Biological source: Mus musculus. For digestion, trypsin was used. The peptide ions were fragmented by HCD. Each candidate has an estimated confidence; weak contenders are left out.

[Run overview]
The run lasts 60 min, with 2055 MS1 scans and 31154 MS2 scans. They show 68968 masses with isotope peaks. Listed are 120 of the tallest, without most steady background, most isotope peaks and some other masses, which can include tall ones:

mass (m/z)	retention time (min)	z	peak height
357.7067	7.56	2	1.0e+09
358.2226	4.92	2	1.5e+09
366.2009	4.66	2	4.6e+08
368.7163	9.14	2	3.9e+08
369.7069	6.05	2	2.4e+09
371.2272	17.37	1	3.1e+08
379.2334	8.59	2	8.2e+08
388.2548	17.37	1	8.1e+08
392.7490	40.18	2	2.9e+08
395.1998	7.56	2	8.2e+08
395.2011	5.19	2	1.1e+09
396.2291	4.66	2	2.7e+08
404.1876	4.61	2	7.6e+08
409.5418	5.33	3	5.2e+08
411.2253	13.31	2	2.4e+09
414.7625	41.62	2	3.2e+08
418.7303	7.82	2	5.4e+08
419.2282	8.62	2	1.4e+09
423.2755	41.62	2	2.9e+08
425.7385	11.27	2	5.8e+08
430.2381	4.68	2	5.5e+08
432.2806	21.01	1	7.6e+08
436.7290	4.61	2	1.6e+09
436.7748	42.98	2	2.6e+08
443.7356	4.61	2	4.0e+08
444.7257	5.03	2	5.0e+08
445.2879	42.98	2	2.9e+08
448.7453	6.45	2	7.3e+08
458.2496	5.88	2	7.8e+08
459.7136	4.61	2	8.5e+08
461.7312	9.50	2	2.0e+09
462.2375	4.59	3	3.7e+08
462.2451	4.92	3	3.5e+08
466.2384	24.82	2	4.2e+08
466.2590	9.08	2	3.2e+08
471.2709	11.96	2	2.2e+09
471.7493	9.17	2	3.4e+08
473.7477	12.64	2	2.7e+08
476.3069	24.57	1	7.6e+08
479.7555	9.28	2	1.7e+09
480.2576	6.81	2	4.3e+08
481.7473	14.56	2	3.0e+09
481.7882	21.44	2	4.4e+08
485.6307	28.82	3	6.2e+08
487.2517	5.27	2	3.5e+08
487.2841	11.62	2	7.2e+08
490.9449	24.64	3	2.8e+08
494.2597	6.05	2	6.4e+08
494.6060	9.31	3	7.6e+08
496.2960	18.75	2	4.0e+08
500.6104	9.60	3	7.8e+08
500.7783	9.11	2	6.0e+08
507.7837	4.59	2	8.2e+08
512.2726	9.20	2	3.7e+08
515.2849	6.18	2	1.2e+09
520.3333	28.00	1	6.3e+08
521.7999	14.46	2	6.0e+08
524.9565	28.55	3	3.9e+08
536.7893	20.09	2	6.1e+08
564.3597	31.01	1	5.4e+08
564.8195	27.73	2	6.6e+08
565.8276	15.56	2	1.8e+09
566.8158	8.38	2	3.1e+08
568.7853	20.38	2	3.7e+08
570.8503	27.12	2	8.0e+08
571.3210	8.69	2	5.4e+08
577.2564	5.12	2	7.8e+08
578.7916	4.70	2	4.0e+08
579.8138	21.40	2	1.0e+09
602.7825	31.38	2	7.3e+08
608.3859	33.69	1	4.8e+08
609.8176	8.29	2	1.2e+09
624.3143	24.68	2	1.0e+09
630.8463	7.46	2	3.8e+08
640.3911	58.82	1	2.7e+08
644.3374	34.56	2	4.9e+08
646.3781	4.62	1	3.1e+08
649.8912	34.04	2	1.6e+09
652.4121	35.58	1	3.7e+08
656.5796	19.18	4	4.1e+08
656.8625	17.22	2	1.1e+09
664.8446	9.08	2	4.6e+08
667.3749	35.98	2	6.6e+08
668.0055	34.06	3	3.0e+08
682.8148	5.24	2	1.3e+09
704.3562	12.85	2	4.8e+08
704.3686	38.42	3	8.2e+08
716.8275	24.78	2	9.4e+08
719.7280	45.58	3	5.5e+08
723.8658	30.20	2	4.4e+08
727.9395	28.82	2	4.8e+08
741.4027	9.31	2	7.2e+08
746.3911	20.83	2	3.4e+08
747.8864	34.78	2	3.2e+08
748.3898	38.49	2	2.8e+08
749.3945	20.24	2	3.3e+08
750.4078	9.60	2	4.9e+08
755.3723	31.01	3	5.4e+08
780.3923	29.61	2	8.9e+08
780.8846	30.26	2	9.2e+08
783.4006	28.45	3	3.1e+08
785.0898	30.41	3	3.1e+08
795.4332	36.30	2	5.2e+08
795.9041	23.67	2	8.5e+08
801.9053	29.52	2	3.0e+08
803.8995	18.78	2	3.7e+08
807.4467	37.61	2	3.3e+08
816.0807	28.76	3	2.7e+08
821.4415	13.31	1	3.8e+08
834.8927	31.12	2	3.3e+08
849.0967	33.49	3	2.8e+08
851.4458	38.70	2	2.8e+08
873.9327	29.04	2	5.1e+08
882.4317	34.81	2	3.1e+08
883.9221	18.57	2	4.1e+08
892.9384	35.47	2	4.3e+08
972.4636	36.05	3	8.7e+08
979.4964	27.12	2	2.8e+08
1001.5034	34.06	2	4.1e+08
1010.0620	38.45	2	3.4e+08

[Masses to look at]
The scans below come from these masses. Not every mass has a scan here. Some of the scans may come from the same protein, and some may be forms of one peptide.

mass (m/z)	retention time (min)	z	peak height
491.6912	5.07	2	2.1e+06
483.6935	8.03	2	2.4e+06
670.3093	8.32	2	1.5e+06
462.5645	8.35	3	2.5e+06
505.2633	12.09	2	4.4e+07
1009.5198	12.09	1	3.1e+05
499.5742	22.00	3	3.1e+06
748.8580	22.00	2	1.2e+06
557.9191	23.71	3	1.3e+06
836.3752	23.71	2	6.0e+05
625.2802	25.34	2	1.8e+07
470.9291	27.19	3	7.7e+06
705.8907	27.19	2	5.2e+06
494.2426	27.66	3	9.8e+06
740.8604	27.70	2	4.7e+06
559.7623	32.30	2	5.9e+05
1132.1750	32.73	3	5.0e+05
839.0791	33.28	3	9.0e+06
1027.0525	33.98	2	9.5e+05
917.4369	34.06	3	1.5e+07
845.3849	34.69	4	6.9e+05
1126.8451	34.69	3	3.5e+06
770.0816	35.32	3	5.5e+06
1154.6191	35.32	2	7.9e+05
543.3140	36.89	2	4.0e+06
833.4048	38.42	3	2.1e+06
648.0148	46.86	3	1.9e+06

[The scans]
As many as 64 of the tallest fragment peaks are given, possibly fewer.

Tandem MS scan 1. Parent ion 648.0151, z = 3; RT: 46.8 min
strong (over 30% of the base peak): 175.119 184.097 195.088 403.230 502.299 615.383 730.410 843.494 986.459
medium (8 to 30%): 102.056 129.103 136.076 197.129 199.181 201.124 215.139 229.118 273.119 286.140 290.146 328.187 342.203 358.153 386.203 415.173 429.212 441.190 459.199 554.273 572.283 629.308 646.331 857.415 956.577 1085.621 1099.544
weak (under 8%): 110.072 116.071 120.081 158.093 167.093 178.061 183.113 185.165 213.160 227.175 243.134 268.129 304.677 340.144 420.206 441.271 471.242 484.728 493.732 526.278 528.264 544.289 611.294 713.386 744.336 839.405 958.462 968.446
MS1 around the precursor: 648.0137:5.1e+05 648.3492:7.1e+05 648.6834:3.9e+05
Top hit: GHYTIGK[Succinyl]EIIDLVLDR [firm]
Assigned peaks: {"102.056": "E immonium", "110.072": "H immonium", "136.076": "Y immonium", "158.093": "y1-NH3", "167.093": "a2", "175.119": "y1", "185.165": "int. LV-CO", "195.088": "b2", "197.129": "int. TI-H2O", "199.181": "int. II-CO", "201.124": "int. ID-CO", "213.160": "int. LV", "215.139": "int. TI", "227.175": "int. II", "229.118": "int. ID", "243.134": "int. EI", "273.119": "y2-NH3", "286.140": "int. GK[Succinyl]", "290.146": "y2", "328.187": "int. DLV", "340.144": "b3-H2O", "342.203": "int. IID", "358.153": "b3", "386.203": "y3-NH3", "403.230": "y3", "420.206": "b7-H2O^2", "429.212": "b7^2", "441.190": "b4-H2O", "441.271": "int. IDLV", "459.199": "b4", "484.728": "b8-H2O^2", "493.732": "b8^2", "502.299": "y4", "528.264": "int. IGK[Succinyl]E", "544.289": "a5", "554.273": "b5-H2O", "572.283": "b5", "611.294": "b6-H2O", "615.383": "y5", "629.308": "b6", "713.386": "y6-NH3", "730.410": "y6", "839.405": "b7-H2O", "843.494": "y7", "857.415": "b7", "956.577": "y8", "958.462": "a8", "968.446": "b8-H2O", "986.459": "b8", "1085.621": "y9", "1099.544": "b9"}

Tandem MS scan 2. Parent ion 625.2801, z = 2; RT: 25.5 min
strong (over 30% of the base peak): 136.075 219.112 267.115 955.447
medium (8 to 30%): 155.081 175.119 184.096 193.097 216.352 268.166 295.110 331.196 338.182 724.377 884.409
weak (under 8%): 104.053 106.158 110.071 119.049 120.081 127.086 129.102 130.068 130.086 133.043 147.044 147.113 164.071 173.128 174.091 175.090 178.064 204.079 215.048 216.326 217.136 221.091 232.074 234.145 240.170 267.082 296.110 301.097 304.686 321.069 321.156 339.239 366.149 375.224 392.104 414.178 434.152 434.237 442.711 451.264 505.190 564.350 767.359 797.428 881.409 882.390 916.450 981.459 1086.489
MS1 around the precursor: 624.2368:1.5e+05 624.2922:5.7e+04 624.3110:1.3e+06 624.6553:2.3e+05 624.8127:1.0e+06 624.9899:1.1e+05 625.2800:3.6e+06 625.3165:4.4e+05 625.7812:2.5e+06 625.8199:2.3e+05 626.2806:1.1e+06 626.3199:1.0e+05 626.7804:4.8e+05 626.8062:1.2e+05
Top hit: YMAC[Carbamidomethyl]C[Carbamidomethyl]LLYR [firm]
Assigned peaks: {"104.053": "M immonium", "133.043": "C(cam) immonium", "136.075": "Y immonium", "175.119": "y1", "204.079": "int. AC[Carbamidomethyl]-CO", "232.074": "int. AC[Carbamidomethyl]", "267.115": "a2", "295.110": "b2", "321.069": "int. C[Carbamidomethyl]C[Carbamidomethyl]", "321.156": "y2-NH3", "338.182": "y2", "366.149": "b3", "392.104": "int. AC[Carbamidomethyl]C[Carbamidomethyl]", "434.152": "int. C[Carbamidomethyl]C[Carbamidomethyl]L", "434.237": "y3-NH3", "442.711": "y6^2", "451.264": "y3", "505.190": "int. AC[Carbamidomethyl]C[Carbamidomethyl]L", "564.350": "y4", "724.377": "y5", "884.409": "y6", "955.447": "y7", "1086.489": "y8"}

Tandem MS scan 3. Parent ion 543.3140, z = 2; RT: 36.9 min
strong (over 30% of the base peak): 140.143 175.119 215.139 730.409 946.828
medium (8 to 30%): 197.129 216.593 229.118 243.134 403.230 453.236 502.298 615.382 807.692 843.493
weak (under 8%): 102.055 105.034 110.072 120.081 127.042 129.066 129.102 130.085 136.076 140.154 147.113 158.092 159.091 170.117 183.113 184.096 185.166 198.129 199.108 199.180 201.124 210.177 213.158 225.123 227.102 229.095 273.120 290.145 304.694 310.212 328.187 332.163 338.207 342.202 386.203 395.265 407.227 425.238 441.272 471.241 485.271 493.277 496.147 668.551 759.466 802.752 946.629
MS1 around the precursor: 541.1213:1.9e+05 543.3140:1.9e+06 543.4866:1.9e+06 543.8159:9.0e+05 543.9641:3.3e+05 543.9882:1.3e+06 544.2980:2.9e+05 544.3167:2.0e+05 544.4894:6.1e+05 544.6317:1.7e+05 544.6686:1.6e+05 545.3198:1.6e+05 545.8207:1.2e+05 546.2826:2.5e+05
Compared with scan 1, the neutral mass is about 856.41 Da lighter. Shared peaks include scan 1's y1, y2, y3, y4, y5, y6 and y7. Moved by the same mass: scan 1's b9 to 243.134 (b2 here).
Top hit: EIIDLVLDR [firm]
Assigned peaks: {"102.055": "a1", "158.092": "y1-NH3", "175.119": "y1", "185.166": "int. LV-CO", "201.124": "int. ID-CO", "213.158": "int. LV", "215.139": "a2", "225.123": "b2-H2O", "229.118": "int. ID", "243.134": "b2", "273.120": "y2-NH3", "290.145": "y2", "328.187": "int. DLV", "338.207": "b3-H2O", "342.202": "int. IID", "386.203": "y3-NH3", "403.230": "y3", "441.272": "int. IDLV", "453.236": "b4-H2O", "471.241": "b4", "485.271": "y4-NH3", "502.298": "y4", "615.382": "y5", "730.409": "y6", "843.493": "y7"}

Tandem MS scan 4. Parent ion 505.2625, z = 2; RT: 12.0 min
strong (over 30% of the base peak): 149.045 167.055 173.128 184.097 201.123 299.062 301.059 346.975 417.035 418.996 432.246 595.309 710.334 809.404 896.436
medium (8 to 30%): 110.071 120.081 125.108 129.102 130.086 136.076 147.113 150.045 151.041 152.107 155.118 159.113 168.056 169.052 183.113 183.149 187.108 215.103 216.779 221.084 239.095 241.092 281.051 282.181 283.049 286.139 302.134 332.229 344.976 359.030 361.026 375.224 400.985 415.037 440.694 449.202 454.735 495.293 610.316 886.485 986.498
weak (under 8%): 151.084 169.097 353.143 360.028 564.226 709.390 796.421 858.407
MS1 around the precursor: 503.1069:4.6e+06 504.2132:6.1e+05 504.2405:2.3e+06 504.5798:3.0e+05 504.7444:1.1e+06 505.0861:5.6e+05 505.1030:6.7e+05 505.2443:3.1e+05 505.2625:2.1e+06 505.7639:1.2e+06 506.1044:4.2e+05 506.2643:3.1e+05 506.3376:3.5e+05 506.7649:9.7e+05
Top hit: LSVDYGK[Succinyl]K [firm]
Assigned peaks: {"129.102": "y1-H2O", "130.086": "y1-NH3", "136.076": "Y immonium", "147.113": "y1", "173.128": "a2", "183.113": "b2-H2O", "201.123": "b2", "282.181": "b3-H2O", "302.134": "int. SVD", "375.224": "y2", "432.246": "y3", "449.202": "int. YGK[Succinyl]", "564.226": "int. DYGK[Succinyl]", "595.309": "y4", "710.334": "y5", "809.404": "y6", "896.436": "y7"}

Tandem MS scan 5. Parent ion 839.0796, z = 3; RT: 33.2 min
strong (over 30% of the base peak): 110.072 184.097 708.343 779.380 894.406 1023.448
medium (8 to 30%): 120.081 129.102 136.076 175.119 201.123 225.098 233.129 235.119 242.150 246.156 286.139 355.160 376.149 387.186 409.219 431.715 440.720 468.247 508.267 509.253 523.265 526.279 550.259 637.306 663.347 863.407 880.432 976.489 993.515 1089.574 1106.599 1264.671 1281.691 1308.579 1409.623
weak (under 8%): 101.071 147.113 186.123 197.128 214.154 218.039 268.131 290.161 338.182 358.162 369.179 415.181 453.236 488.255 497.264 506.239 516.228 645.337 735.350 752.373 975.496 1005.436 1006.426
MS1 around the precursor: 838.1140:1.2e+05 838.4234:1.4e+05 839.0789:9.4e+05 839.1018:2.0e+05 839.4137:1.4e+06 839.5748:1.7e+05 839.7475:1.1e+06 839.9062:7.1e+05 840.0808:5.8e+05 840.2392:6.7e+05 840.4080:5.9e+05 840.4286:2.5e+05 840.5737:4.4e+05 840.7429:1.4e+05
Top hit: QLFHPEQLITGK[Succinyl]EDAANNYAR [firm]
Assigned peaks: {"101.071": "a1", "110.072": "H immonium", "120.081": "F immonium", "136.076": "Y immonium", "175.119": "y1", "214.154": "a2", "235.119": "int. HP", "242.150": "b2", "246.156": "y2", "286.139": "int. GK[Succinyl]", "355.160": "int. PEQ", "358.162": "int. K[Succinyl]E", "369.179": "int. TGK[Succinyl]-H2O", "387.186": "int. TGK[Succinyl]", "409.219": "y3", "415.181": "int. GK[Succinyl]E", "431.715": "b7-H2O^2", "440.720": "b7^2", "468.247": "int. PEQL", "488.255": "b8-H2O^2", "497.264": "b8^2", "506.239": "y4-NH3", "508.267": "b4-H2O", "509.253": "b4-NH3", "516.228": "int. TGK[Succinyl]E", "523.265": "y4", "526.279": "b4", "637.306": "y5", "708.343": "y6", "735.350": "b6-NH3", "752.373": "b6", "779.380": "y7", "863.407": "b7-NH3", "880.432": "b7", "894.406": "y8", "975.496": "b8-H2O", "976.489": "b8-NH3", "993.515": "b8", "1005.436": "y9-H2O", "1006.426": "y9-NH3", "1023.448": "y9", "1089.574": "b9-NH3", "1106.599": "b9", "1264.671": "b11", "1308.579": "y11", "1409.623": "y12"}

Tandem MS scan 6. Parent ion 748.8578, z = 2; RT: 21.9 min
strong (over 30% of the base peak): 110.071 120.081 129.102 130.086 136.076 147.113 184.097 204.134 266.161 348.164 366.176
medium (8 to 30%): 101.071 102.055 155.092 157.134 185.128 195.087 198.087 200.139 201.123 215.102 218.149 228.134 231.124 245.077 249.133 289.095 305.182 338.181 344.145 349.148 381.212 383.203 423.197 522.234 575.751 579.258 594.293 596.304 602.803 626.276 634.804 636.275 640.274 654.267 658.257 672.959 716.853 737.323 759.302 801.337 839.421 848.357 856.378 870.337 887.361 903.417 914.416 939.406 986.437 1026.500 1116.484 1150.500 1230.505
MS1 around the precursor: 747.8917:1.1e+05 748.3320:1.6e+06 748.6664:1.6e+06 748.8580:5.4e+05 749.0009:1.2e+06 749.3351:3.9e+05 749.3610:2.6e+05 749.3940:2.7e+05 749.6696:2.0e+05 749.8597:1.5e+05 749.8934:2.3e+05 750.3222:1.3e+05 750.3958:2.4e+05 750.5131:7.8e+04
Top hit: LDHK[Succinyl]FDLM[Oxidation]YAK [firm]
Assigned peaks: {"110.071": "H immonium", "120.081": "F immonium", "129.102": "y1-H2O", "130.086": "y1-NH3", "136.076": "Y immonium", "147.113": "y1", "200.139": "y2-H2O", "201.123": "a2", "218.149": "y2", "338.181": "a3", "348.164": "b3-H2O", "366.176": "b3", "381.212": "y3", "594.293": "b4", "602.803": "y9-CH4SO^2", "634.804": "y9^2", "716.853": "prec-CH4SO^2", "839.421": "y7-CH4SO", "856.378": "b6", "903.417": "y7", "1116.484": "b8"}

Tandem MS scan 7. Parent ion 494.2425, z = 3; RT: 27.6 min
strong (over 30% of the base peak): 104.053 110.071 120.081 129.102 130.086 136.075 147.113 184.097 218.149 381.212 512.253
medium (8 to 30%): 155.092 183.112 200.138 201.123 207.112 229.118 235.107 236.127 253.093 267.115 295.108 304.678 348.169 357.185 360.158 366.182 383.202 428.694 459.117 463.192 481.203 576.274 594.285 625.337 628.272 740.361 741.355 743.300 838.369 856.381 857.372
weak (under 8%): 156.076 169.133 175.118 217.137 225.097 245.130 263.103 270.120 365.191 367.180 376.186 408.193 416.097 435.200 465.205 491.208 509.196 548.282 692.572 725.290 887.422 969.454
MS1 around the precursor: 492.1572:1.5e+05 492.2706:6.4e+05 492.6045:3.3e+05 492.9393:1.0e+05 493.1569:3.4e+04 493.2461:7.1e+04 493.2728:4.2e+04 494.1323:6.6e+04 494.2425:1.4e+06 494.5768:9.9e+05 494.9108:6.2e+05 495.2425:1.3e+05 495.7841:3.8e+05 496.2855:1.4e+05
Against scan 6, this peptide measures about 16.00 Da lighter. Shared peaks include that scan's b4, b6, y1, y2 and y3. Shifted by that mass: that scan's y7 to 887.422.
Top hit: LDHK[Succinyl]FDLMYAK [firm]
Assigned peaks: {"104.053": "M immonium", "110.071": "H immonium", "120.081": "F immonium", "129.102": "y1-H2O", "130.086": "y1-NH3", "136.075": "Y immonium", "147.113": "y1", "200.138": "y2-H2O", "201.123": "a2", "207.112": "int. YA-CO", "217.137": "int. LM-CO", "218.149": "y2", "225.097": "int. DH-CO", "229.118": "b2", "235.107": "int. YA", "245.130": "int. LM", "253.093": "int. DH", "263.103": "int. FD", "267.115": "int. MY-CO", "295.108": "int. MY", "348.169": "b3-H2O", "360.158": "int. DLM", "376.186": "int. K[Succinyl]F", "381.212": "y3", "408.193": "int. LMY", "428.694": "b6^2", "481.203": "int. DHK[Succinyl]", "512.253": "y4", "576.274": "b4-H2O", "594.285": "b4", "625.337": "y5", "628.272": "int. DHK[Succinyl]F", "740.361": "y6", "741.355": "b5", "838.369": "b6-H2O", "856.381": "b6", "887.422": "y7"}

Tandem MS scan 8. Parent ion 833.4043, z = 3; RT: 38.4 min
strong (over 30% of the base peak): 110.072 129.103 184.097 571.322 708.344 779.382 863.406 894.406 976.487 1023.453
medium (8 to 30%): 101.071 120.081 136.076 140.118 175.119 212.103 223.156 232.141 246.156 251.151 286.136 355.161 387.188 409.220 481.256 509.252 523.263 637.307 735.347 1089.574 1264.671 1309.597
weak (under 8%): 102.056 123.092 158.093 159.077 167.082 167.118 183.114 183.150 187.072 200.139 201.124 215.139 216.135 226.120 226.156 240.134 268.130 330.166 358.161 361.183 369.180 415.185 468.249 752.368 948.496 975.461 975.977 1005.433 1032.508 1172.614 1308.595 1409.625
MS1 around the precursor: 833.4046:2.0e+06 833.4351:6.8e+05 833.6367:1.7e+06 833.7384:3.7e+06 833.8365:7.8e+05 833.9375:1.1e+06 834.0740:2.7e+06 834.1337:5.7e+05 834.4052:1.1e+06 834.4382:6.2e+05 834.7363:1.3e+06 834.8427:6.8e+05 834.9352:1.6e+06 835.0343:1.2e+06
Compared with scan 5, this peptide measures about 17.03 Da lighter. Shared peaks include that scan's y4, y5, y6, y7, y8, y9, y11 and y12. Moved by the same mass: that scan's b4 to 509.252, b6 to 735.347, b7 to 863.406, b8 to 976.487, b9 to 1089.574.
Top hit: [Gln->pyro-Glu]-QLFHPEQLITGK[Succinyl]EDAANNYAR [firm]
Assigned peaks: {"101.071": "Q immonium", "102.056": "E immonium", "110.072": "H immonium", "120.081": "F immonium", "136.076": "Y immonium", "158.093": "y1-NH3", "159.077": "int. TG", "175.119": "y1", "187.072": "int. DA", "215.139": "int. IT", "246.156": "y2", "330.166": "int. K[Succinyl]E-CO", "355.161": "int. PEQ", "358.161": "int. K[Succinyl]E", "369.180": "int. TGK[Succinyl]-H2O", "387.188": "int. TGK[Succinyl]", "409.220": "y3", "415.185": "int. GK[Succinyl]E", "468.249": "int. PEQL", "481.256": "a4", "509.252": "b4", "523.263": "y4", "637.307": "y5", "708.344": "y6", "735.347": "b6", "779.382": "y7", "863.406": "b7", "894.406": "y8", "948.496": "a8", "976.487": "b8", "1005.433": "y9-H2O", "1023.453": "y9", "1089.574": "b9", "1172.614": "b10-H2O", "1308.595": "y11", "1309.597": "y11 13C", "1409.625": "y12"}

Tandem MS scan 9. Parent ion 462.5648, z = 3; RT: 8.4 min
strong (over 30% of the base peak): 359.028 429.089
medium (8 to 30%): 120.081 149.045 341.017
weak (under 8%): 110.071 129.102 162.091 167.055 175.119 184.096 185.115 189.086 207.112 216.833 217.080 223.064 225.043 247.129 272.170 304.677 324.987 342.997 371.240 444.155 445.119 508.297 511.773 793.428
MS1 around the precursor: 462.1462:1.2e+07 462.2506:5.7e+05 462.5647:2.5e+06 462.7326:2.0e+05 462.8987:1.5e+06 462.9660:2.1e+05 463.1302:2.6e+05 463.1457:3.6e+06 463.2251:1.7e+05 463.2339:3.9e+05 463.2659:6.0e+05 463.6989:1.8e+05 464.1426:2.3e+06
Top hit: FSETGAGK[Succinyl]HVPR [tentative]
Assigned peaks: {"110.071": "H immonium", "120.081": "F immonium", "175.119": "y1", "207.112": "a2", "272.170": "y2", "371.240": "y3", "508.297": "y4", "511.773": "y9^2", "793.428": "y6"}

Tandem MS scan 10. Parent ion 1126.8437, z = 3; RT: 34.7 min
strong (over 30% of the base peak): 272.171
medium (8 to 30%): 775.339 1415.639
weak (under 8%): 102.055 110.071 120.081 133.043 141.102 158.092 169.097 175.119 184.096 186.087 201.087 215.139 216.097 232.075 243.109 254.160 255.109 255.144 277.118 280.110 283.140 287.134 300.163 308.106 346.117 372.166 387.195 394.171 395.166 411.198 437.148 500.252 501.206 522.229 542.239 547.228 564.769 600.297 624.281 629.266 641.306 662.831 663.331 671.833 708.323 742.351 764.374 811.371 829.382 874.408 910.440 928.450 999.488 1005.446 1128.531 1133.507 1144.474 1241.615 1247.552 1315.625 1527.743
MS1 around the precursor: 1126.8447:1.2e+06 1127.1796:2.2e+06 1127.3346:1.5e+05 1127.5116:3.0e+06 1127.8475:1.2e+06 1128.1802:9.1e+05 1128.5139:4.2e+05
Top hit: AYHEQLSVAEITNAC[Carbamidomethyl]FEPANQMVK[Succinyl]C[Carbamidomethyl]DPR [firm]
Assigned peaks: {"102.055": "E immonium", "110.071": "H immonium", "120.081": "F immonium", "133.043": "C(cam) immonium", "141.102": "int. PA-CO", "158.092": "y1-NH3", "169.097": "int. PA", "175.119": "y1", "186.087": "int. NA", "201.087": "int. AE", "215.139": "int. IT", "216.097": "int. TN", "232.075": "int. AC[Carbamidomethyl]", "243.109": "int. NQ", "254.160": "y2-H2O", "255.144": "y2-NH3", "272.171": "y2", "277.118": "int. FE", "280.110": "int. C[Carbamidomethyl]F-CO", "283.140": "int. PAN", "287.134": "int. TNA", "308.106": "int. C[Carbamidomethyl]F", "346.117": "int. NAC[Carbamidomethyl]", "372.166": "b3", "387.195": "y3", "395.166": "int. HEQ", "411.198": "int. PANQ", "437.148": "int. C[Carbamidomethyl]FE", "500.252": "b9^2", "501.206": "b4", "542.239": "int. PANQM", "547.228": "y4", "564.769": "b10^2", "624.281": "y9^2", "629.266": "b5", "641.306": "int. PANQMV", "662.831": "b12-H2O^2", "663.331": "b12-H2O^2 13C", "671.833": "b12^2", "708.323": "y11^2", "742.351": "b6", "764.374": "b14^2", "775.339": "y5", "811.371": "b7-H2O", "829.382": "b7", "874.408": "y6", "910.440": "b8-H2O", "928.450": "b8", "999.488": "b9", "1005.446": "y7", "1128.531": "b10", "1133.507": "y8", "1241.615": "b11", "1247.552": "y9", "1415.639": "y11", "1527.743": "b14"}

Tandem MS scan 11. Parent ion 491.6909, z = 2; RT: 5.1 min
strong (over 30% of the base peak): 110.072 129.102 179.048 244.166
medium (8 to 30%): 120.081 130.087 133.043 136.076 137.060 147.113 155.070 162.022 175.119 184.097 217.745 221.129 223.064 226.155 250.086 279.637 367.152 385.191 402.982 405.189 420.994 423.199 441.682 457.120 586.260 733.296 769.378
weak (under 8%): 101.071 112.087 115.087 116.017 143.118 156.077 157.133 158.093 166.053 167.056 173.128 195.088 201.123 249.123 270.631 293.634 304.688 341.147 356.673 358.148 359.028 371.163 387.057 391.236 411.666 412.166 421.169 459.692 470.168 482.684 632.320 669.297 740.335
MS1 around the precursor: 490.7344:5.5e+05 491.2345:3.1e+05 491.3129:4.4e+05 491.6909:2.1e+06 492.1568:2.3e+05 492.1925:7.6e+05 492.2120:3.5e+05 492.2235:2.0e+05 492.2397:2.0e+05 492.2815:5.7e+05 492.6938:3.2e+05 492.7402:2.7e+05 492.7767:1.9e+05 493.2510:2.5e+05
Top hit: HGK[Succinyl]YM[Oxidation]AC[Carbamidomethyl] [good]
Assigned peaks: {"110.072": "H immonium", "133.043": "C(cam) immonium", "136.076": "Y immonium", "179.048": "y1", "195.088": "b2", "250.086": "y2", "293.634": "b4^2", "358.148": "b5-H2O^2", "367.152": "b5^2", "405.189": "b3-H2O", "423.199": "b3", "459.692": "prec-CH4SO^2", "482.684": "prec-H2O^2", "586.260": "b4", "669.297": "b5-CH4SO", "733.296": "b5", "740.335": "b6-CH4SO"}

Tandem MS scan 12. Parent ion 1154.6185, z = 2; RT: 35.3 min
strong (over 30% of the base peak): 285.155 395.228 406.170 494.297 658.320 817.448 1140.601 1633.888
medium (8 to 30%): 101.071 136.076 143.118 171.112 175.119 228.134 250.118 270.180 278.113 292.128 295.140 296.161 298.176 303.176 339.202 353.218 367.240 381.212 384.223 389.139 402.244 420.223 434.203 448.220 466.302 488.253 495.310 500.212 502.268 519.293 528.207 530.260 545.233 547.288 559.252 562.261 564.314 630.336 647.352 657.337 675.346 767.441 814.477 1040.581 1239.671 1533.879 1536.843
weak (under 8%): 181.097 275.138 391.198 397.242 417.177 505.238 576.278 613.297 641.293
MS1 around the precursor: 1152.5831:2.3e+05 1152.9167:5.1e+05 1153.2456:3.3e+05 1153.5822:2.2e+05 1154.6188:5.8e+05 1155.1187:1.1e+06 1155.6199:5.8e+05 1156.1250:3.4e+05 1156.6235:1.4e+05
Top hit: VGINYQPPTVVPGGDLAK[Succinyl]VQR [firm]
Assigned peaks: {"101.071": "Q immonium", "136.076": "Y immonium", "143.118": "int. GI-CO", "171.112": "int. GI", "175.119": "y1", "228.134": "int. IN", "250.118": "int. NY-CO", "270.180": "b3", "278.113": "int. NY", "285.155": "int. GIN", "292.128": "int. YQ", "296.161": "int. PPT", "298.176": "int. PTV", "303.176": "y2", "353.218": "int. VVPG", "384.223": "b4", "391.198": "int. INY", "395.228": "int. PPTV", "397.242": "int. PTVV", "402.244": "y3", "406.170": "int. NYQ", "448.220": "int. GINY", "494.297": "int. PPTVV", "519.293": "a5", "530.260": "b5-NH3", "547.288": "b5", "647.352": "a6", "657.337": "b6-H2O", "658.320": "b6-NH3", "675.346": "b6", "814.477": "y6", "817.448": "y15^2", "1140.601": "y10", "1239.671": "y11", "1536.843": "y14", "1633.888": "y15"}

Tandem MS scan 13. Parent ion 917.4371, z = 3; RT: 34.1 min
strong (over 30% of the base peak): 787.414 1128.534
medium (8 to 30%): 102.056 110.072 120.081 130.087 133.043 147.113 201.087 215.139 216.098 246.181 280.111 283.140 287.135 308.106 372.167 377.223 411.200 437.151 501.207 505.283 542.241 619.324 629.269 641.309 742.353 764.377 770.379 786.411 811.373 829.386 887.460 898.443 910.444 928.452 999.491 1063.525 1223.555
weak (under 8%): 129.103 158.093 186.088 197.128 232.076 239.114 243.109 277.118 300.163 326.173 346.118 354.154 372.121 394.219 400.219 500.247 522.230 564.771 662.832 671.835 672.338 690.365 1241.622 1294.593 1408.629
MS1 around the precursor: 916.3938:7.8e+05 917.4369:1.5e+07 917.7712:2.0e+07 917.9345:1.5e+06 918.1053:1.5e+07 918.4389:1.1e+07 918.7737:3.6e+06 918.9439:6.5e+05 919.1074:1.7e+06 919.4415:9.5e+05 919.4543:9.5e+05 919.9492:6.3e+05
Against scan 10, the neutral mass is about 628.22 Da lighter. The peaks in common include scan 10's b8, b9, b9^2, b10, b10^2, b11, b12^2 and b14^2. Moved by the same mass: that scan's y5 to 147.113 (y1 here), y6 to 246.181 (y2 here), y7 to 377.223 (y3 here), y8 to 505.283 (y4 here), y9 to 619.324 (y5 here).
Top hit: AYHEQLSVAEITNAC[Carbamidomethyl]FEPANQMVK [firm]
Assigned peaks: {"102.056": "E immonium", "110.072": "H immonium", "120.081": "F immonium", "129.103": "y1-H2O", "130.087": "y1-NH3", "133.043": "C(cam) immonium", "147.113": "y1", "158.093": "int. NA-CO", "186.088": "int. NA", "197.128": "int. IT-H2O", "201.087": "int. AE", "215.139": "int. IT", "216.098": "int. TN", "232.076": "int. AC[Carbamidomethyl]", "243.109": "int. NQ", "246.181": "y2", "277.118": "int. FE", "280.111": "int. C[Carbamidomethyl]F-CO", "283.140": "int. PAN", "287.135": "int. TNA", "308.106": "int. C[Carbamidomethyl]F", "346.118": "int. NAC[Carbamidomethyl]", "354.154": "b3-H2O", "372.167": "b3", "377.223": "y3", "400.219": "int. ITNA", "411.200": "int. PANQ", "437.151": "int. C[Carbamidomethyl]FE", "500.247": "b9^2", "501.207": "b4", "505.283": "y4", "542.241": "int. PANQM", "564.771": "b10^2", "619.324": "y5", "629.269": "b5", "641.309": "int. PANQMV", "662.832": "b12-H2O^2", "671.835": "b12^2", "672.338": "b12^2 13C", "690.365": "y6", "742.353": "b6", "764.377": "b14^2", "787.414": "y7", "811.373": "b7-H2O", "829.386": "b7", "898.443": "y8-H2O", "910.444": "b8-H2O", "928.452": "b8", "999.491": "b9", "1063.525": "y9", "1128.534": "b10", "1223.555": "y10", "1241.622": "b11", "1294.593": "y11", "1408.629": "y12"}

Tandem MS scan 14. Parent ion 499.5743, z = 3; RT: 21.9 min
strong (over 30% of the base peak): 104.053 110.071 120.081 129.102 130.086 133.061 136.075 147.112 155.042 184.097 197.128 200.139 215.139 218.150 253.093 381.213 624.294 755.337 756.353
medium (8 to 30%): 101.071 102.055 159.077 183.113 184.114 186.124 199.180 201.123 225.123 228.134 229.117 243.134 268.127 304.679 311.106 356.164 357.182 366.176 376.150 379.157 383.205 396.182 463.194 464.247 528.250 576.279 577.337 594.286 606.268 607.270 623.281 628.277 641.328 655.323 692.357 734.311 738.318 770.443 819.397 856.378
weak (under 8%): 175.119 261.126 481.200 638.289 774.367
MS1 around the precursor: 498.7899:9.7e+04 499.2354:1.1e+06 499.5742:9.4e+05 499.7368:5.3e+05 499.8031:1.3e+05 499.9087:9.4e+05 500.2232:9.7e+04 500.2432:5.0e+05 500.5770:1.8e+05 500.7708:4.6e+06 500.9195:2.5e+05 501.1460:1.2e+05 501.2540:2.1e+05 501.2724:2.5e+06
The same neutral mass as scan 6, in a different charge state and at about the same time. The peaks in common include that scan's b3, b4, b6, y1, y2 and y3.
Top hit: LDHK[Succinyl]FDLM[Oxidation]YAK [firm]
Assigned peaks: {"104.053": "M immonium", "110.071": "H immonium", "120.081": "F immonium", "129.102": "y1-H2O", "130.086": "y1-NH3", "136.075": "Y immonium", "147.112": "y1", "200.139": "y2-H2O", "201.123": "a2", "218.150": "y2", "229.117": "b2", "366.176": "b3", "376.150": "int. DLM[Oxidation]", "381.213": "y3", "464.247": "y4-CH4SO", "481.200": "int. DHK[Succinyl]", "528.250": "y4", "576.279": "b4-H2O", "577.337": "y5-CH4SO", "594.286": "b4", "641.328": "y5", "692.357": "y6-CH4SO", "756.353": "y6", "856.378": "b6"}

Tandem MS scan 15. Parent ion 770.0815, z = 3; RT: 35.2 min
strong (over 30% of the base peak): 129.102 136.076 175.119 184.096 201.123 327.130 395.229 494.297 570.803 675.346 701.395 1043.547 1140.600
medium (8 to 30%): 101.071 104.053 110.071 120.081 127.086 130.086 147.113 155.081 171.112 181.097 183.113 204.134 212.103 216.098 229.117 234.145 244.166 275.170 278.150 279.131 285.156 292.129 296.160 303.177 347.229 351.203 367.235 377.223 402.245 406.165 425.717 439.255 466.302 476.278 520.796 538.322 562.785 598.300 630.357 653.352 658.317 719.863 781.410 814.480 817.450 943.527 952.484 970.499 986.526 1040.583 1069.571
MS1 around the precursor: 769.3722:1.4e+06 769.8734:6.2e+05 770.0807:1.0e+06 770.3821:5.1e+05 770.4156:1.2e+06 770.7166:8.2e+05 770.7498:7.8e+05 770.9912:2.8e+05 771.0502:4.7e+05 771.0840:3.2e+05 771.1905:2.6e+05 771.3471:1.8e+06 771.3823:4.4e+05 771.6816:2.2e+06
The same neutral mass as scan 12, at another charge and at about the same time. Recurring here: that scan's b6, y1, y2, y3, y6, y10 and y15^2.
Top hit: VGINYQPPTVVPGGDLAK[Succinyl]VQR [firm]
Assigned peaks: {"101.071": "Q immonium", "129.102": "a2", "136.076": "Y immonium", "175.119": "y1", "212.103": "int. PGG", "278.150": "int. PPT-H2O", "285.156": "int. GIN", "296.160": "int. PPT", "303.177": "y2", "327.130": "int. PGGD", "351.203": "y5^2", "395.229": "int. PPTV", "402.245": "y3", "494.297": "int. PPTVV", "570.803": "y10^2", "630.357": "y4", "658.317": "b6-NH3", "675.346": "b6", "701.395": "y5", "814.480": "y6", "817.450": "y15^2", "952.484": "b9-H2O", "970.499": "b9", "986.526": "y8", "1043.547": "y9", "1069.571": "b10", "1140.600": "y10"}

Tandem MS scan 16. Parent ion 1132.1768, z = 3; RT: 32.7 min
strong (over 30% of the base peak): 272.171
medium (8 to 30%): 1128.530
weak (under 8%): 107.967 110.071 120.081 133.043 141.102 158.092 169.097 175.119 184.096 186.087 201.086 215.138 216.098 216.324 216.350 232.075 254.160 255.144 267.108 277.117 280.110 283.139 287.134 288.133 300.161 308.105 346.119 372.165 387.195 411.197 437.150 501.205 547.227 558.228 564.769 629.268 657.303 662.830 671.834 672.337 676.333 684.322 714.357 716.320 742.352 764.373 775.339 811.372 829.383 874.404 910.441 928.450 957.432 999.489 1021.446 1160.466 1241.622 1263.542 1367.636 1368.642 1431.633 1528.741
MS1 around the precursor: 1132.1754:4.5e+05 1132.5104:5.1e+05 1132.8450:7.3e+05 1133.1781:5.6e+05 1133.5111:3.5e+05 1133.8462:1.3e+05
Against scan 10, this peptide measures about 16.00 Da heavier. The peaks in common include that scan's b12^2, b14^2, y1, y2, y3, y4, y5 and y6. Moved by the same mass, divided by the ion's charge: that scan's y7 to 1021.446, y9 to 1263.542, y11 to 1431.633, y11^2 to 716.320.
Top hit: AYHEQLSVAEITNAC[Carbamidomethyl]FEPANQM[Oxidation]VK[Succinyl]C[Carbamidomethyl]DPR [firm]
Assigned peaks: {"110.071": "H immonium", "120.081": "F immonium", "133.043": "C(cam) immonium", "141.102": "int. PA-CO", "158.092": "y1-NH3", "169.097": "int. PA", "175.119": "y1", "186.087": "int. NA", "201.086": "int. AE", "215.138": "int. IT", "216.098": "int. TN", "232.075": "int. AC[Carbamidomethyl]", "254.160": "y2-H2O", "255.144": "y2-NH3", "267.108": "int. HE", "272.171": "y2", "277.117": "int. FE", "280.110": "int. C[Carbamidomethyl]F-CO", "283.139": "int. PAN", "287.134": "int. TNA", "308.105": "int. C[Carbamidomethyl]F", "346.119": "int. NAC[Carbamidomethyl]", "372.165": "b3", "387.195": "y3", "411.197": "int. PANQ", "437.150": "int. C[Carbamidomethyl]FE", "501.205": "b4", "547.227": "y4", "558.228": "int. YHEQ", "564.769": "b10^2", "629.268": "b5", "657.303": "int. PANQM[Oxidation]V", "662.830": "b12-H2O^2", "671.834": "b12^2", "672.337": "b12^2 13C", "684.322": "y11-CH4SO^2", "714.357": "a6", "716.320": "y11^2", "742.352": "b6", "764.373": "b14^2", "775.339": "y5", "811.372": "b7-H2O", "829.383": "b7", "874.404": "y6", "910.441": "b8-H2O", "928.450": "b8", "999.489": "b9", "1021.446": "y7", "1128.530": "b10", "1241.622": "b11", "1263.542": "y9", "1367.636": "y11-CH4SO", "1368.642": "y11-CH4SO 13C", "1431.633": "y11"}

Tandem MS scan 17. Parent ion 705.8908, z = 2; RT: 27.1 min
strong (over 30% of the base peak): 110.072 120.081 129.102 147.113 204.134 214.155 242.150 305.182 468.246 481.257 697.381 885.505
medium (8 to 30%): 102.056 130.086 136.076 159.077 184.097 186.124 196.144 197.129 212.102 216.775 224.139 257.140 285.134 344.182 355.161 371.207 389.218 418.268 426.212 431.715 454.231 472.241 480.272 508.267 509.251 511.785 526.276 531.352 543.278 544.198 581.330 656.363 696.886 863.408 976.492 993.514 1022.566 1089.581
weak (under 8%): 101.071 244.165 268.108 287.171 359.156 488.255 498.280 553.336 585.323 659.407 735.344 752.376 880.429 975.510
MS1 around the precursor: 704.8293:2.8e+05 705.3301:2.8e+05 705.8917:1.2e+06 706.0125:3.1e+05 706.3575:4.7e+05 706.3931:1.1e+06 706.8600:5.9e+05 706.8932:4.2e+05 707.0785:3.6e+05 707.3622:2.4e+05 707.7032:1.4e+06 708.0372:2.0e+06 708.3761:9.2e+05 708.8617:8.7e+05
Compared with scan 5, this peptide measures about 1104.45 Da lighter. The peaks in common include scan 5's b2, b4, b6, b7 and b8. Shifted by that mass: scan 5's y11 to 204.134 (y2 here).
Top hit: QLFHPEQLITGK [firm]
Assigned peaks: {"101.071": "a1", "102.056": "E immonium", "110.072": "H immonium", "120.081": "F immonium", "129.102": "y1-H2O", "130.086": "y1-NH3", "147.113": "y1", "159.077": "int. TG", "186.124": "y2-H2O", "204.134": "y2", "214.155": "a2", "224.139": "b2-H2O", "242.150": "b2", "257.140": "int. FH-CO", "285.134": "int. FH", "287.171": "y3-H2O", "305.182": "y3", "355.161": "int. PEQ", "371.207": "b3-H2O", "389.218": "b3", "418.268": "y4", "431.715": "b7-H2O^2", "468.246": "int. PEQL", "488.255": "b8-H2O^2", "498.280": "a4", "508.267": "b4-H2O", "509.251": "b4-NH3", "511.785": "y9^2", "526.276": "b4", "531.352": "y5", "581.330": "int. PEQLI", "585.323": "y10^2", "659.407": "y6", "696.886": "prec-H2O^2", "697.381": "prec-NH3^2", "735.344": "b6-NH3", "752.376": "b6", "863.408": "b7-NH3", "880.429": "b7", "885.505": "y8", "975.510": "b8-H2O", "976.492": "b8-NH3", "993.514": "b8", "1022.566": "y9", "1089.581": "b9-NH3"}

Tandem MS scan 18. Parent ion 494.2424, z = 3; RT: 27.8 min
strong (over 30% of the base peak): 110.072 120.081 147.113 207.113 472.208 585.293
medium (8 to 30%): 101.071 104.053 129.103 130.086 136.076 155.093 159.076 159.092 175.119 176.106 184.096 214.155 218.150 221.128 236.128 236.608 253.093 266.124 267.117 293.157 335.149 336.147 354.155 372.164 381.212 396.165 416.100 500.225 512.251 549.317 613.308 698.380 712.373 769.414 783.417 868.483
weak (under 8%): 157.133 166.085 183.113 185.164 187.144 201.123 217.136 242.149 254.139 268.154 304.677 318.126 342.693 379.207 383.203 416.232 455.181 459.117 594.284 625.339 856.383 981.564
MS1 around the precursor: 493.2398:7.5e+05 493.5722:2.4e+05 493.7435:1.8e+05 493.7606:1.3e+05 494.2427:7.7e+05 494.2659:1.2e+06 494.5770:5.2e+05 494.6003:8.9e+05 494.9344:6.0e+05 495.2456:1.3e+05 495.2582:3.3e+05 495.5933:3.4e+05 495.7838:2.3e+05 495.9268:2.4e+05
Same precursor as scan 7 and at about the same time. Recurring here: that scan's b4, b6, y1, y2, y3, y4 and y5.
Top hit: LDHK[Succinyl]FDLMYAK [firm]
Assigned peaks: {"104.053": "M immonium", "110.072": "H immonium", "120.081": "F immonium", "129.103": "y1-H2O", "130.086": "y1-NH3", "136.076": "Y immonium", "147.113": "y1", "201.123": "a2", "218.150": "y2", "381.212": "y3", "512.251": "y4", "594.284": "b4", "625.339": "y5", "856.383": "b6"}
Likely interfering peptide: SFHQLVALLHC[Carbamidomethyl]R, 3+, precursor 494.27. Ions: y1 175.119, y2 335.149, b3 372.164, y3 472.208, b4 500.225, y4 585.293, b5 613.308, y5 698.380, b6 712.373, y6 769.414, b7 783.417, y7 868.483, y8 981.564

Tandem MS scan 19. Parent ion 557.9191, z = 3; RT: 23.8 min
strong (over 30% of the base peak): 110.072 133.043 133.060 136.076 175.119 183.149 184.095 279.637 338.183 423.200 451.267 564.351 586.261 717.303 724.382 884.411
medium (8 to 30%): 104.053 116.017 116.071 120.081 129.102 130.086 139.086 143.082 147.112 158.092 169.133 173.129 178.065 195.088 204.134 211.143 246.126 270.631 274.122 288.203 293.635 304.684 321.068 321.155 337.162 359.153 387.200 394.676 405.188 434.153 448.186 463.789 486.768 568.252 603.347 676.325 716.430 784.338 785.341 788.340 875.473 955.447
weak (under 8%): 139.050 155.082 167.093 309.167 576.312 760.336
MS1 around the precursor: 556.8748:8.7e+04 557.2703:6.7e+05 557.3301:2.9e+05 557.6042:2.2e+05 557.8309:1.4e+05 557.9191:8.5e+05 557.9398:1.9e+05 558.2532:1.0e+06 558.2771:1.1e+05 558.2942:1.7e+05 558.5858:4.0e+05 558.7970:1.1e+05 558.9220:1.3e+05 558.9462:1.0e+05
Against scan 2, the neutral mass is about 422.19 Da heavier. Recurring here: that scan's y1, y2, y3, y4, y5, y6 and y7. Moved by the same mass: scan 2's b2 to 717.303 (b5 here), b3 to 788.340 (b6 here).
Top hit: HGK[Succinyl]YMAC[Carbamidomethyl]C[Carbamidomethyl]LLYR [firm]
Assigned peaks: {"104.053": "M immonium", "110.072": "H immonium", "133.043": "C(cam) immonium", "136.076": "Y immonium", "158.092": "y1-NH3", "167.093": "a2", "175.119": "y1", "195.088": "b2", "246.126": "int. C[Carbamidomethyl]L-CO", "274.122": "int. C[Carbamidomethyl]L", "293.635": "b4^2", "321.068": "int. C[Carbamidomethyl]C[Carbamidomethyl]", "321.155": "y2-NH3", "338.183": "y2", "359.153": "b5^2", "394.676": "b6^2", "405.188": "b3-H2O", "423.200": "b3", "434.153": "int. C[Carbamidomethyl]C[Carbamidomethyl]L", "451.267": "y3", "564.351": "y4", "568.252": "b4-H2O", "586.261": "b4", "717.303": "b5", "724.382": "y5", "788.340": "b6", "884.411": "y6", "955.447": "y7"}

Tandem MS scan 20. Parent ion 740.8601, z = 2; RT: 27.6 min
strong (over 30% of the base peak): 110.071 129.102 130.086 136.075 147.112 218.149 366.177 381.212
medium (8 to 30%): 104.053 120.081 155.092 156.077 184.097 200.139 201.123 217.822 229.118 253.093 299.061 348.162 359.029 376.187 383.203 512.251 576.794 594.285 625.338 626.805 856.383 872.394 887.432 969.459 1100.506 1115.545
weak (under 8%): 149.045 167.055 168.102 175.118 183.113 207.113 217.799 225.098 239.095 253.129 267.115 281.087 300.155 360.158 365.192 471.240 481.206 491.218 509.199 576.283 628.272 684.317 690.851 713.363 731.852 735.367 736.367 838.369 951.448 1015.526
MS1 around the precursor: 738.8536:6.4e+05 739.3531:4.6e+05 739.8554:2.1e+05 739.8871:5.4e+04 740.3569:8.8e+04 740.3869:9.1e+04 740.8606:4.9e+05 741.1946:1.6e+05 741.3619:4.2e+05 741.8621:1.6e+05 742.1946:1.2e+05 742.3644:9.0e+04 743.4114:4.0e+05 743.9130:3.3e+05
Same neutral mass as scan 7, in a different charge state and at about the same time. Recurring here: that scan's b4, b6, y1, y2, y3, y4, y5 and y7.
Top hit: LDHK[Succinyl]FDLMYAK [firm]
Assigned peaks: {"104.053": "M immonium", "110.071": "H immonium", "120.081": "F immonium", "129.102": "y1-H2O", "130.086": "y1-NH3", "136.075": "Y immonium", "147.112": "y1", "200.139": "y2-H2O", "201.123": "a2", "218.149": "y2", "225.098": "int. DH-CO", "229.118": "b2", "253.093": "int. DH", "348.162": "b3-H2O", "360.158": "int. DLM", "366.177": "b3", "376.187": "int. K[Succinyl]F", "381.212": "y3", "481.206": "int. DHK[Succinyl]", "512.251": "y4", "594.285": "b4", "625.338": "y5", "626.805": "y9^2", "628.272": "int. DHK[Succinyl]F", "684.317": "y10^2", "731.852": "prec-H2O^2", "838.369": "b6-H2O", "856.383": "b6", "887.432": "y7", "951.448": "b7-H2O", "969.459": "b7", "1100.506": "b8", "1115.545": "y8"}

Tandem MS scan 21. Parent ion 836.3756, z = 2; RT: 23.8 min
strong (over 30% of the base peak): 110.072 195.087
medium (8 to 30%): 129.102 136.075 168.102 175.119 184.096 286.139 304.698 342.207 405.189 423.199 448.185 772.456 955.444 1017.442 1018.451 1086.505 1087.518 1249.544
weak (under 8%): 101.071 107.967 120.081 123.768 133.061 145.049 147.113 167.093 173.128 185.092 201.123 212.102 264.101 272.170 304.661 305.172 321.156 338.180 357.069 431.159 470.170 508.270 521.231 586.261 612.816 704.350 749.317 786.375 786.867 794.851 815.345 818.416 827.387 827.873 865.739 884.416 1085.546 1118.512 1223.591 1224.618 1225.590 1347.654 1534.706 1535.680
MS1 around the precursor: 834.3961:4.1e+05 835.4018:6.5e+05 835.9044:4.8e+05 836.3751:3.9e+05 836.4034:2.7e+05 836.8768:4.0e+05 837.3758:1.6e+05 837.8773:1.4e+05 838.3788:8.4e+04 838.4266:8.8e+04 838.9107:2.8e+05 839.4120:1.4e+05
The same neutral mass as scan 19, in a different charge state and at about the same time. The peaks in common include scan 19's b2, b3, b4, y1, y2, y6 and y7.
Top hit: HGK[Succinyl]YMAC[Carbamidomethyl]C[Carbamidomethyl]LLYR [firm]
Assigned peaks: {"110.072": "H immonium", "136.075": "Y immonium", "167.093": "a2", "175.119": "y1", "195.087": "b2", "286.139": "int. GK[Succinyl]", "321.156": "y2-NH3", "338.180": "y2", "405.189": "b3-H2O", "423.199": "b3", "586.261": "b4", "749.317": "b11^2", "827.873": "prec-NH3^2", "884.416": "y6", "955.444": "y7", "1086.505": "y8", "1249.544": "y9", "1534.706": "y11"}

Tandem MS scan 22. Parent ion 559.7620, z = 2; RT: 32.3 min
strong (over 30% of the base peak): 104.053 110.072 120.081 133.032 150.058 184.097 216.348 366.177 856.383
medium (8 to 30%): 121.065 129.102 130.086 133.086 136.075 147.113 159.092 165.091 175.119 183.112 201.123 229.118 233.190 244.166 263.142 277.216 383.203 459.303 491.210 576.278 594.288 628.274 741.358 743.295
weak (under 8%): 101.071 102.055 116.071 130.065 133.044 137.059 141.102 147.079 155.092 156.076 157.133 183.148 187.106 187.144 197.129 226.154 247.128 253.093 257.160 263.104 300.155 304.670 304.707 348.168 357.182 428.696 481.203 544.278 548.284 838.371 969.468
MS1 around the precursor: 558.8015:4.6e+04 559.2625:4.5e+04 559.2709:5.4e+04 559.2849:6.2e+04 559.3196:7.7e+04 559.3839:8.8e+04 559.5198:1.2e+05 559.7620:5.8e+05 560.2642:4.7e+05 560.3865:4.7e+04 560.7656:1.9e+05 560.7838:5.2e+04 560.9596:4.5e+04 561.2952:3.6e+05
Relative to scan 18, this peptide measures about 362.20 Da lighter. Shared peaks include that scan's b4 and b6. Moved by the same mass: scan 18's y4 to 150.058 (y1 here), y5 to 263.142 (y2 here).
Top hit: LDHK[Succinyl]FDLM [good]
Assigned peaks: {"104.053": "M immonium", "110.072": "H immonium", "120.081": "F immonium", "150.058": "y1", "201.123": "a2", "229.118": "b2", "253.093": "int. DH", "263.104": "int. FD", "263.142": "y2", "348.168": "b3-H2O", "366.177": "b3", "428.696": "b6^2", "481.203": "int. DHK[Succinyl]", "491.210": "int. K[Succinyl]FD", "576.278": "b4-H2O", "594.288": "b4", "628.274": "int. DHK[Succinyl]F", "741.358": "b5", "838.371": "b6-H2O", "856.383": "b6", "969.468": "b7"}

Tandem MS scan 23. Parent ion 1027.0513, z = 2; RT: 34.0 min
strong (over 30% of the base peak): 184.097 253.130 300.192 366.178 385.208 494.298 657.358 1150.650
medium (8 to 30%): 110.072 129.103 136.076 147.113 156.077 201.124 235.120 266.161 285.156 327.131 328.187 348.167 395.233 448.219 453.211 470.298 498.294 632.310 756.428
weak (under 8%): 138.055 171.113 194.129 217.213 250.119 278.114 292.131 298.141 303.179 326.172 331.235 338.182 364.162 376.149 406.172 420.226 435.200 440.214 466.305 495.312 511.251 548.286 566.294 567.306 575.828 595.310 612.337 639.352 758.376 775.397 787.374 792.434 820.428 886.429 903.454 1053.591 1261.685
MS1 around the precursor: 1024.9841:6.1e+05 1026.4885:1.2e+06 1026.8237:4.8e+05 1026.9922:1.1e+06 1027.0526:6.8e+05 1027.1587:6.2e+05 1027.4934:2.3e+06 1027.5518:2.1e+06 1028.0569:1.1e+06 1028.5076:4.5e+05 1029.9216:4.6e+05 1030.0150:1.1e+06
Top hit: K[Succinyl]VGINYQPPTVVPGGDLAK [good]
Assigned peaks: {"129.103": "y1-H2O", "136.076": "Y immonium", "147.113": "y1", "171.113": "int. GI", "201.124": "a1", "250.119": "int. NY-CO", "278.114": "int. NY", "285.156": "int. GIN", "292.131": "int. YQ", "300.192": "a2", "327.131": "int. PGGD", "328.187": "b2", "331.235": "y3", "385.208": "b3", "395.233": "int. PPTV", "406.172": "int. NYQ", "440.214": "int. PGGDL", "448.219": "int. GINY", "470.298": "a4", "494.298": "int. PPTVV", "498.294": "b4", "511.251": "int. PGGDLA", "575.828": "y12^2", "595.310": "b5-NH3", "612.337": "b5", "639.352": "y7-H2O", "657.358": "y7", "756.428": "y8", "758.376": "b6-NH3", "775.397": "b6", "886.429": "b7-NH3", "903.454": "b7", "1053.591": "y11", "1150.650": "y12", "1261.685": "y13-NH3"}

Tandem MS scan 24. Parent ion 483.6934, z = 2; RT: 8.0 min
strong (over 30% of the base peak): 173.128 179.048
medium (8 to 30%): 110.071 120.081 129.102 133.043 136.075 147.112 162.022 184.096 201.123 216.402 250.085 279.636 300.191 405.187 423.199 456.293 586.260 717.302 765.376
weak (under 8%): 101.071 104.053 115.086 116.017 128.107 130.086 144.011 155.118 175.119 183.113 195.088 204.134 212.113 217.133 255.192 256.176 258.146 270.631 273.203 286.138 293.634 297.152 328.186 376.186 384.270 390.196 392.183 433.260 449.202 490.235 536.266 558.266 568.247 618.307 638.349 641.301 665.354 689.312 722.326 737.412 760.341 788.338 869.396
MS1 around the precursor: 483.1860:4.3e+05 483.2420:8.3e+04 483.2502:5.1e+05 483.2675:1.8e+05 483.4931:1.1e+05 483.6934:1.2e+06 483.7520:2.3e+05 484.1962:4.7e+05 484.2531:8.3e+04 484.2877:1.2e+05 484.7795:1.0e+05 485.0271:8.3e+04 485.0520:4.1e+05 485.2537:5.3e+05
Relative to scan 11, the neutral mass is about 16.00 Da lighter. The peaks in common include scan 11's b2, b3, b4, b4^2, y1 and y2. Shifted by that mass: that scan's b5 to 717.302.
Top hit: HGK[Succinyl]YMAC[Carbamidomethyl] [good]
Assigned peaks: {"104.053": "M immonium", "110.071": "H immonium", "133.043": "C(cam) immonium", "136.075": "Y immonium", "179.048": "y1", "195.088": "b2", "250.085": "y2", "293.634": "b4^2", "405.187": "b3-H2O", "423.199": "b3", "449.202": "int. GK[Succinyl]Y", "558.266": "a4", "568.247": "b4-H2O", "586.260": "b4", "717.302": "b5", "760.341": "a6", "788.338": "b6"}

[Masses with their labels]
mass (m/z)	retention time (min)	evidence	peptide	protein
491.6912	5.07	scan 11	HGK[Succinyl]YM[Oxidation]AC[Carbamidomethyl]	Tuba1a (or a close relative)
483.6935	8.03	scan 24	HGK[Succinyl]YMAC[Carbamidomethyl]	Tuba1a (or a close relative)
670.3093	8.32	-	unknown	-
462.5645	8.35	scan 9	FSETGAGK[Succinyl]HVPR (only a guess)	Tuba1a (or a close relative), if the peptide is right
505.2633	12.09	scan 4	LSVDYGK[Succinyl]K	Tuba1a (or a close relative)
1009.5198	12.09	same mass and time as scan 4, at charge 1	LSVDYGK[Succinyl]K	Tuba1a (or a close relative)
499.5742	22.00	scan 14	LDHK[Succinyl]FDLM[Oxidation]YAK	Tuba1a (or a close relative)
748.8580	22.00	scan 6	LDHK[Succinyl]FDLM[Oxidation]YAK	Tuba1a (or a close relative)
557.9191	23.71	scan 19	HGK[Succinyl]YMAC[Carbamidomethyl]C[Carbamidomethyl]LLYR	Tuba1a (or a close relative)
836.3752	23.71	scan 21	HGK[Succinyl]YMAC[Carbamidomethyl]C[Carbamidomethyl]LLYR	Tuba1a (or a close relative)
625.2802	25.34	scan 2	YMAC[Carbamidomethyl]C[Carbamidomethyl]LLYR	Tuba1a (or a close relative)
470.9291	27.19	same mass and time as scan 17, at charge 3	QLFHPEQLITGK	Tuba1a (or a close relative)
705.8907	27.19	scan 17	QLFHPEQLITGK	Tuba1a (or a close relative)
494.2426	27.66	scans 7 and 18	LDHK[Succinyl]FDLMYAK	Tuba1a (or a close relative)
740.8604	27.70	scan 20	LDHK[Succinyl]FDLMYAK	Tuba1a (or a close relative)
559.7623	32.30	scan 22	LDHK[Succinyl]FDLM	Tuba1a (or a close relative)
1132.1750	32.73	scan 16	AYHEQLSVAEITNAC[Carbamidomethyl]FEPANQM[Oxidation]VK[Succinyl]C[Carbamidomethyl]DPR	Tuba1a (or a close relative)
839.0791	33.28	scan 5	QLFHPEQLITGK[Succinyl]EDAANNYAR	Tuba1a (or a close relative)
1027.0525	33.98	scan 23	K[Succinyl]VGINYQPPTVVPGGDLAK	Tuba1a (or a close relative)
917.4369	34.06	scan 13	AYHEQLSVAEITNAC[Carbamidomethyl]FEPANQMVK	Tuba1a (or a close relative)
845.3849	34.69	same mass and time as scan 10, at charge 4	AYHEQLSVAEITNAC[Carbamidomethyl]FEPANQMVK[Succinyl]C[Carbamidomethyl]DPR	Tuba1a (or a close relative)
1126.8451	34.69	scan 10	AYHEQLSVAEITNAC[Carbamidomethyl]FEPANQMVK[Succinyl]C[Carbamidomethyl]DPR	Tuba1a (or a close relative)
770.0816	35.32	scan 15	VGINYQPPTVVPGGDLAK[Succinyl]VQR	Tuba1a (or a close relative)
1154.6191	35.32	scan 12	VGINYQPPTVVPGGDLAK[Succinyl]VQR	Tuba1a (or a close relative)
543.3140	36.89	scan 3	EIIDLVLDR	Tuba1a (or a close relative)
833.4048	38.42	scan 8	[Gln->pyro-Glu]-QLFHPEQLITGK[Succinyl]EDAANNYAR	Tuba1a (or a close relative)
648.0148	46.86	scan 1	GHYTIGK[Succinyl]EIIDLVLDR	Tuba1a (or a close relative)

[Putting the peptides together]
- Scans 1, 2, 3, 4, 5, 6, 7, 8, 10, 11, 12, 13, 14, 15, 16, 17, 18, 19, 20, 21, 22, 23 and 24: 14 peptides of Tubulin alpha-1A chain (Tuba1a, P68369). These scans cover residues 85-121, 157-164, 281-320, 352-373 and 391-401 of its 451 residues. Each could also come from a close relative. Scan 9 may belong here too.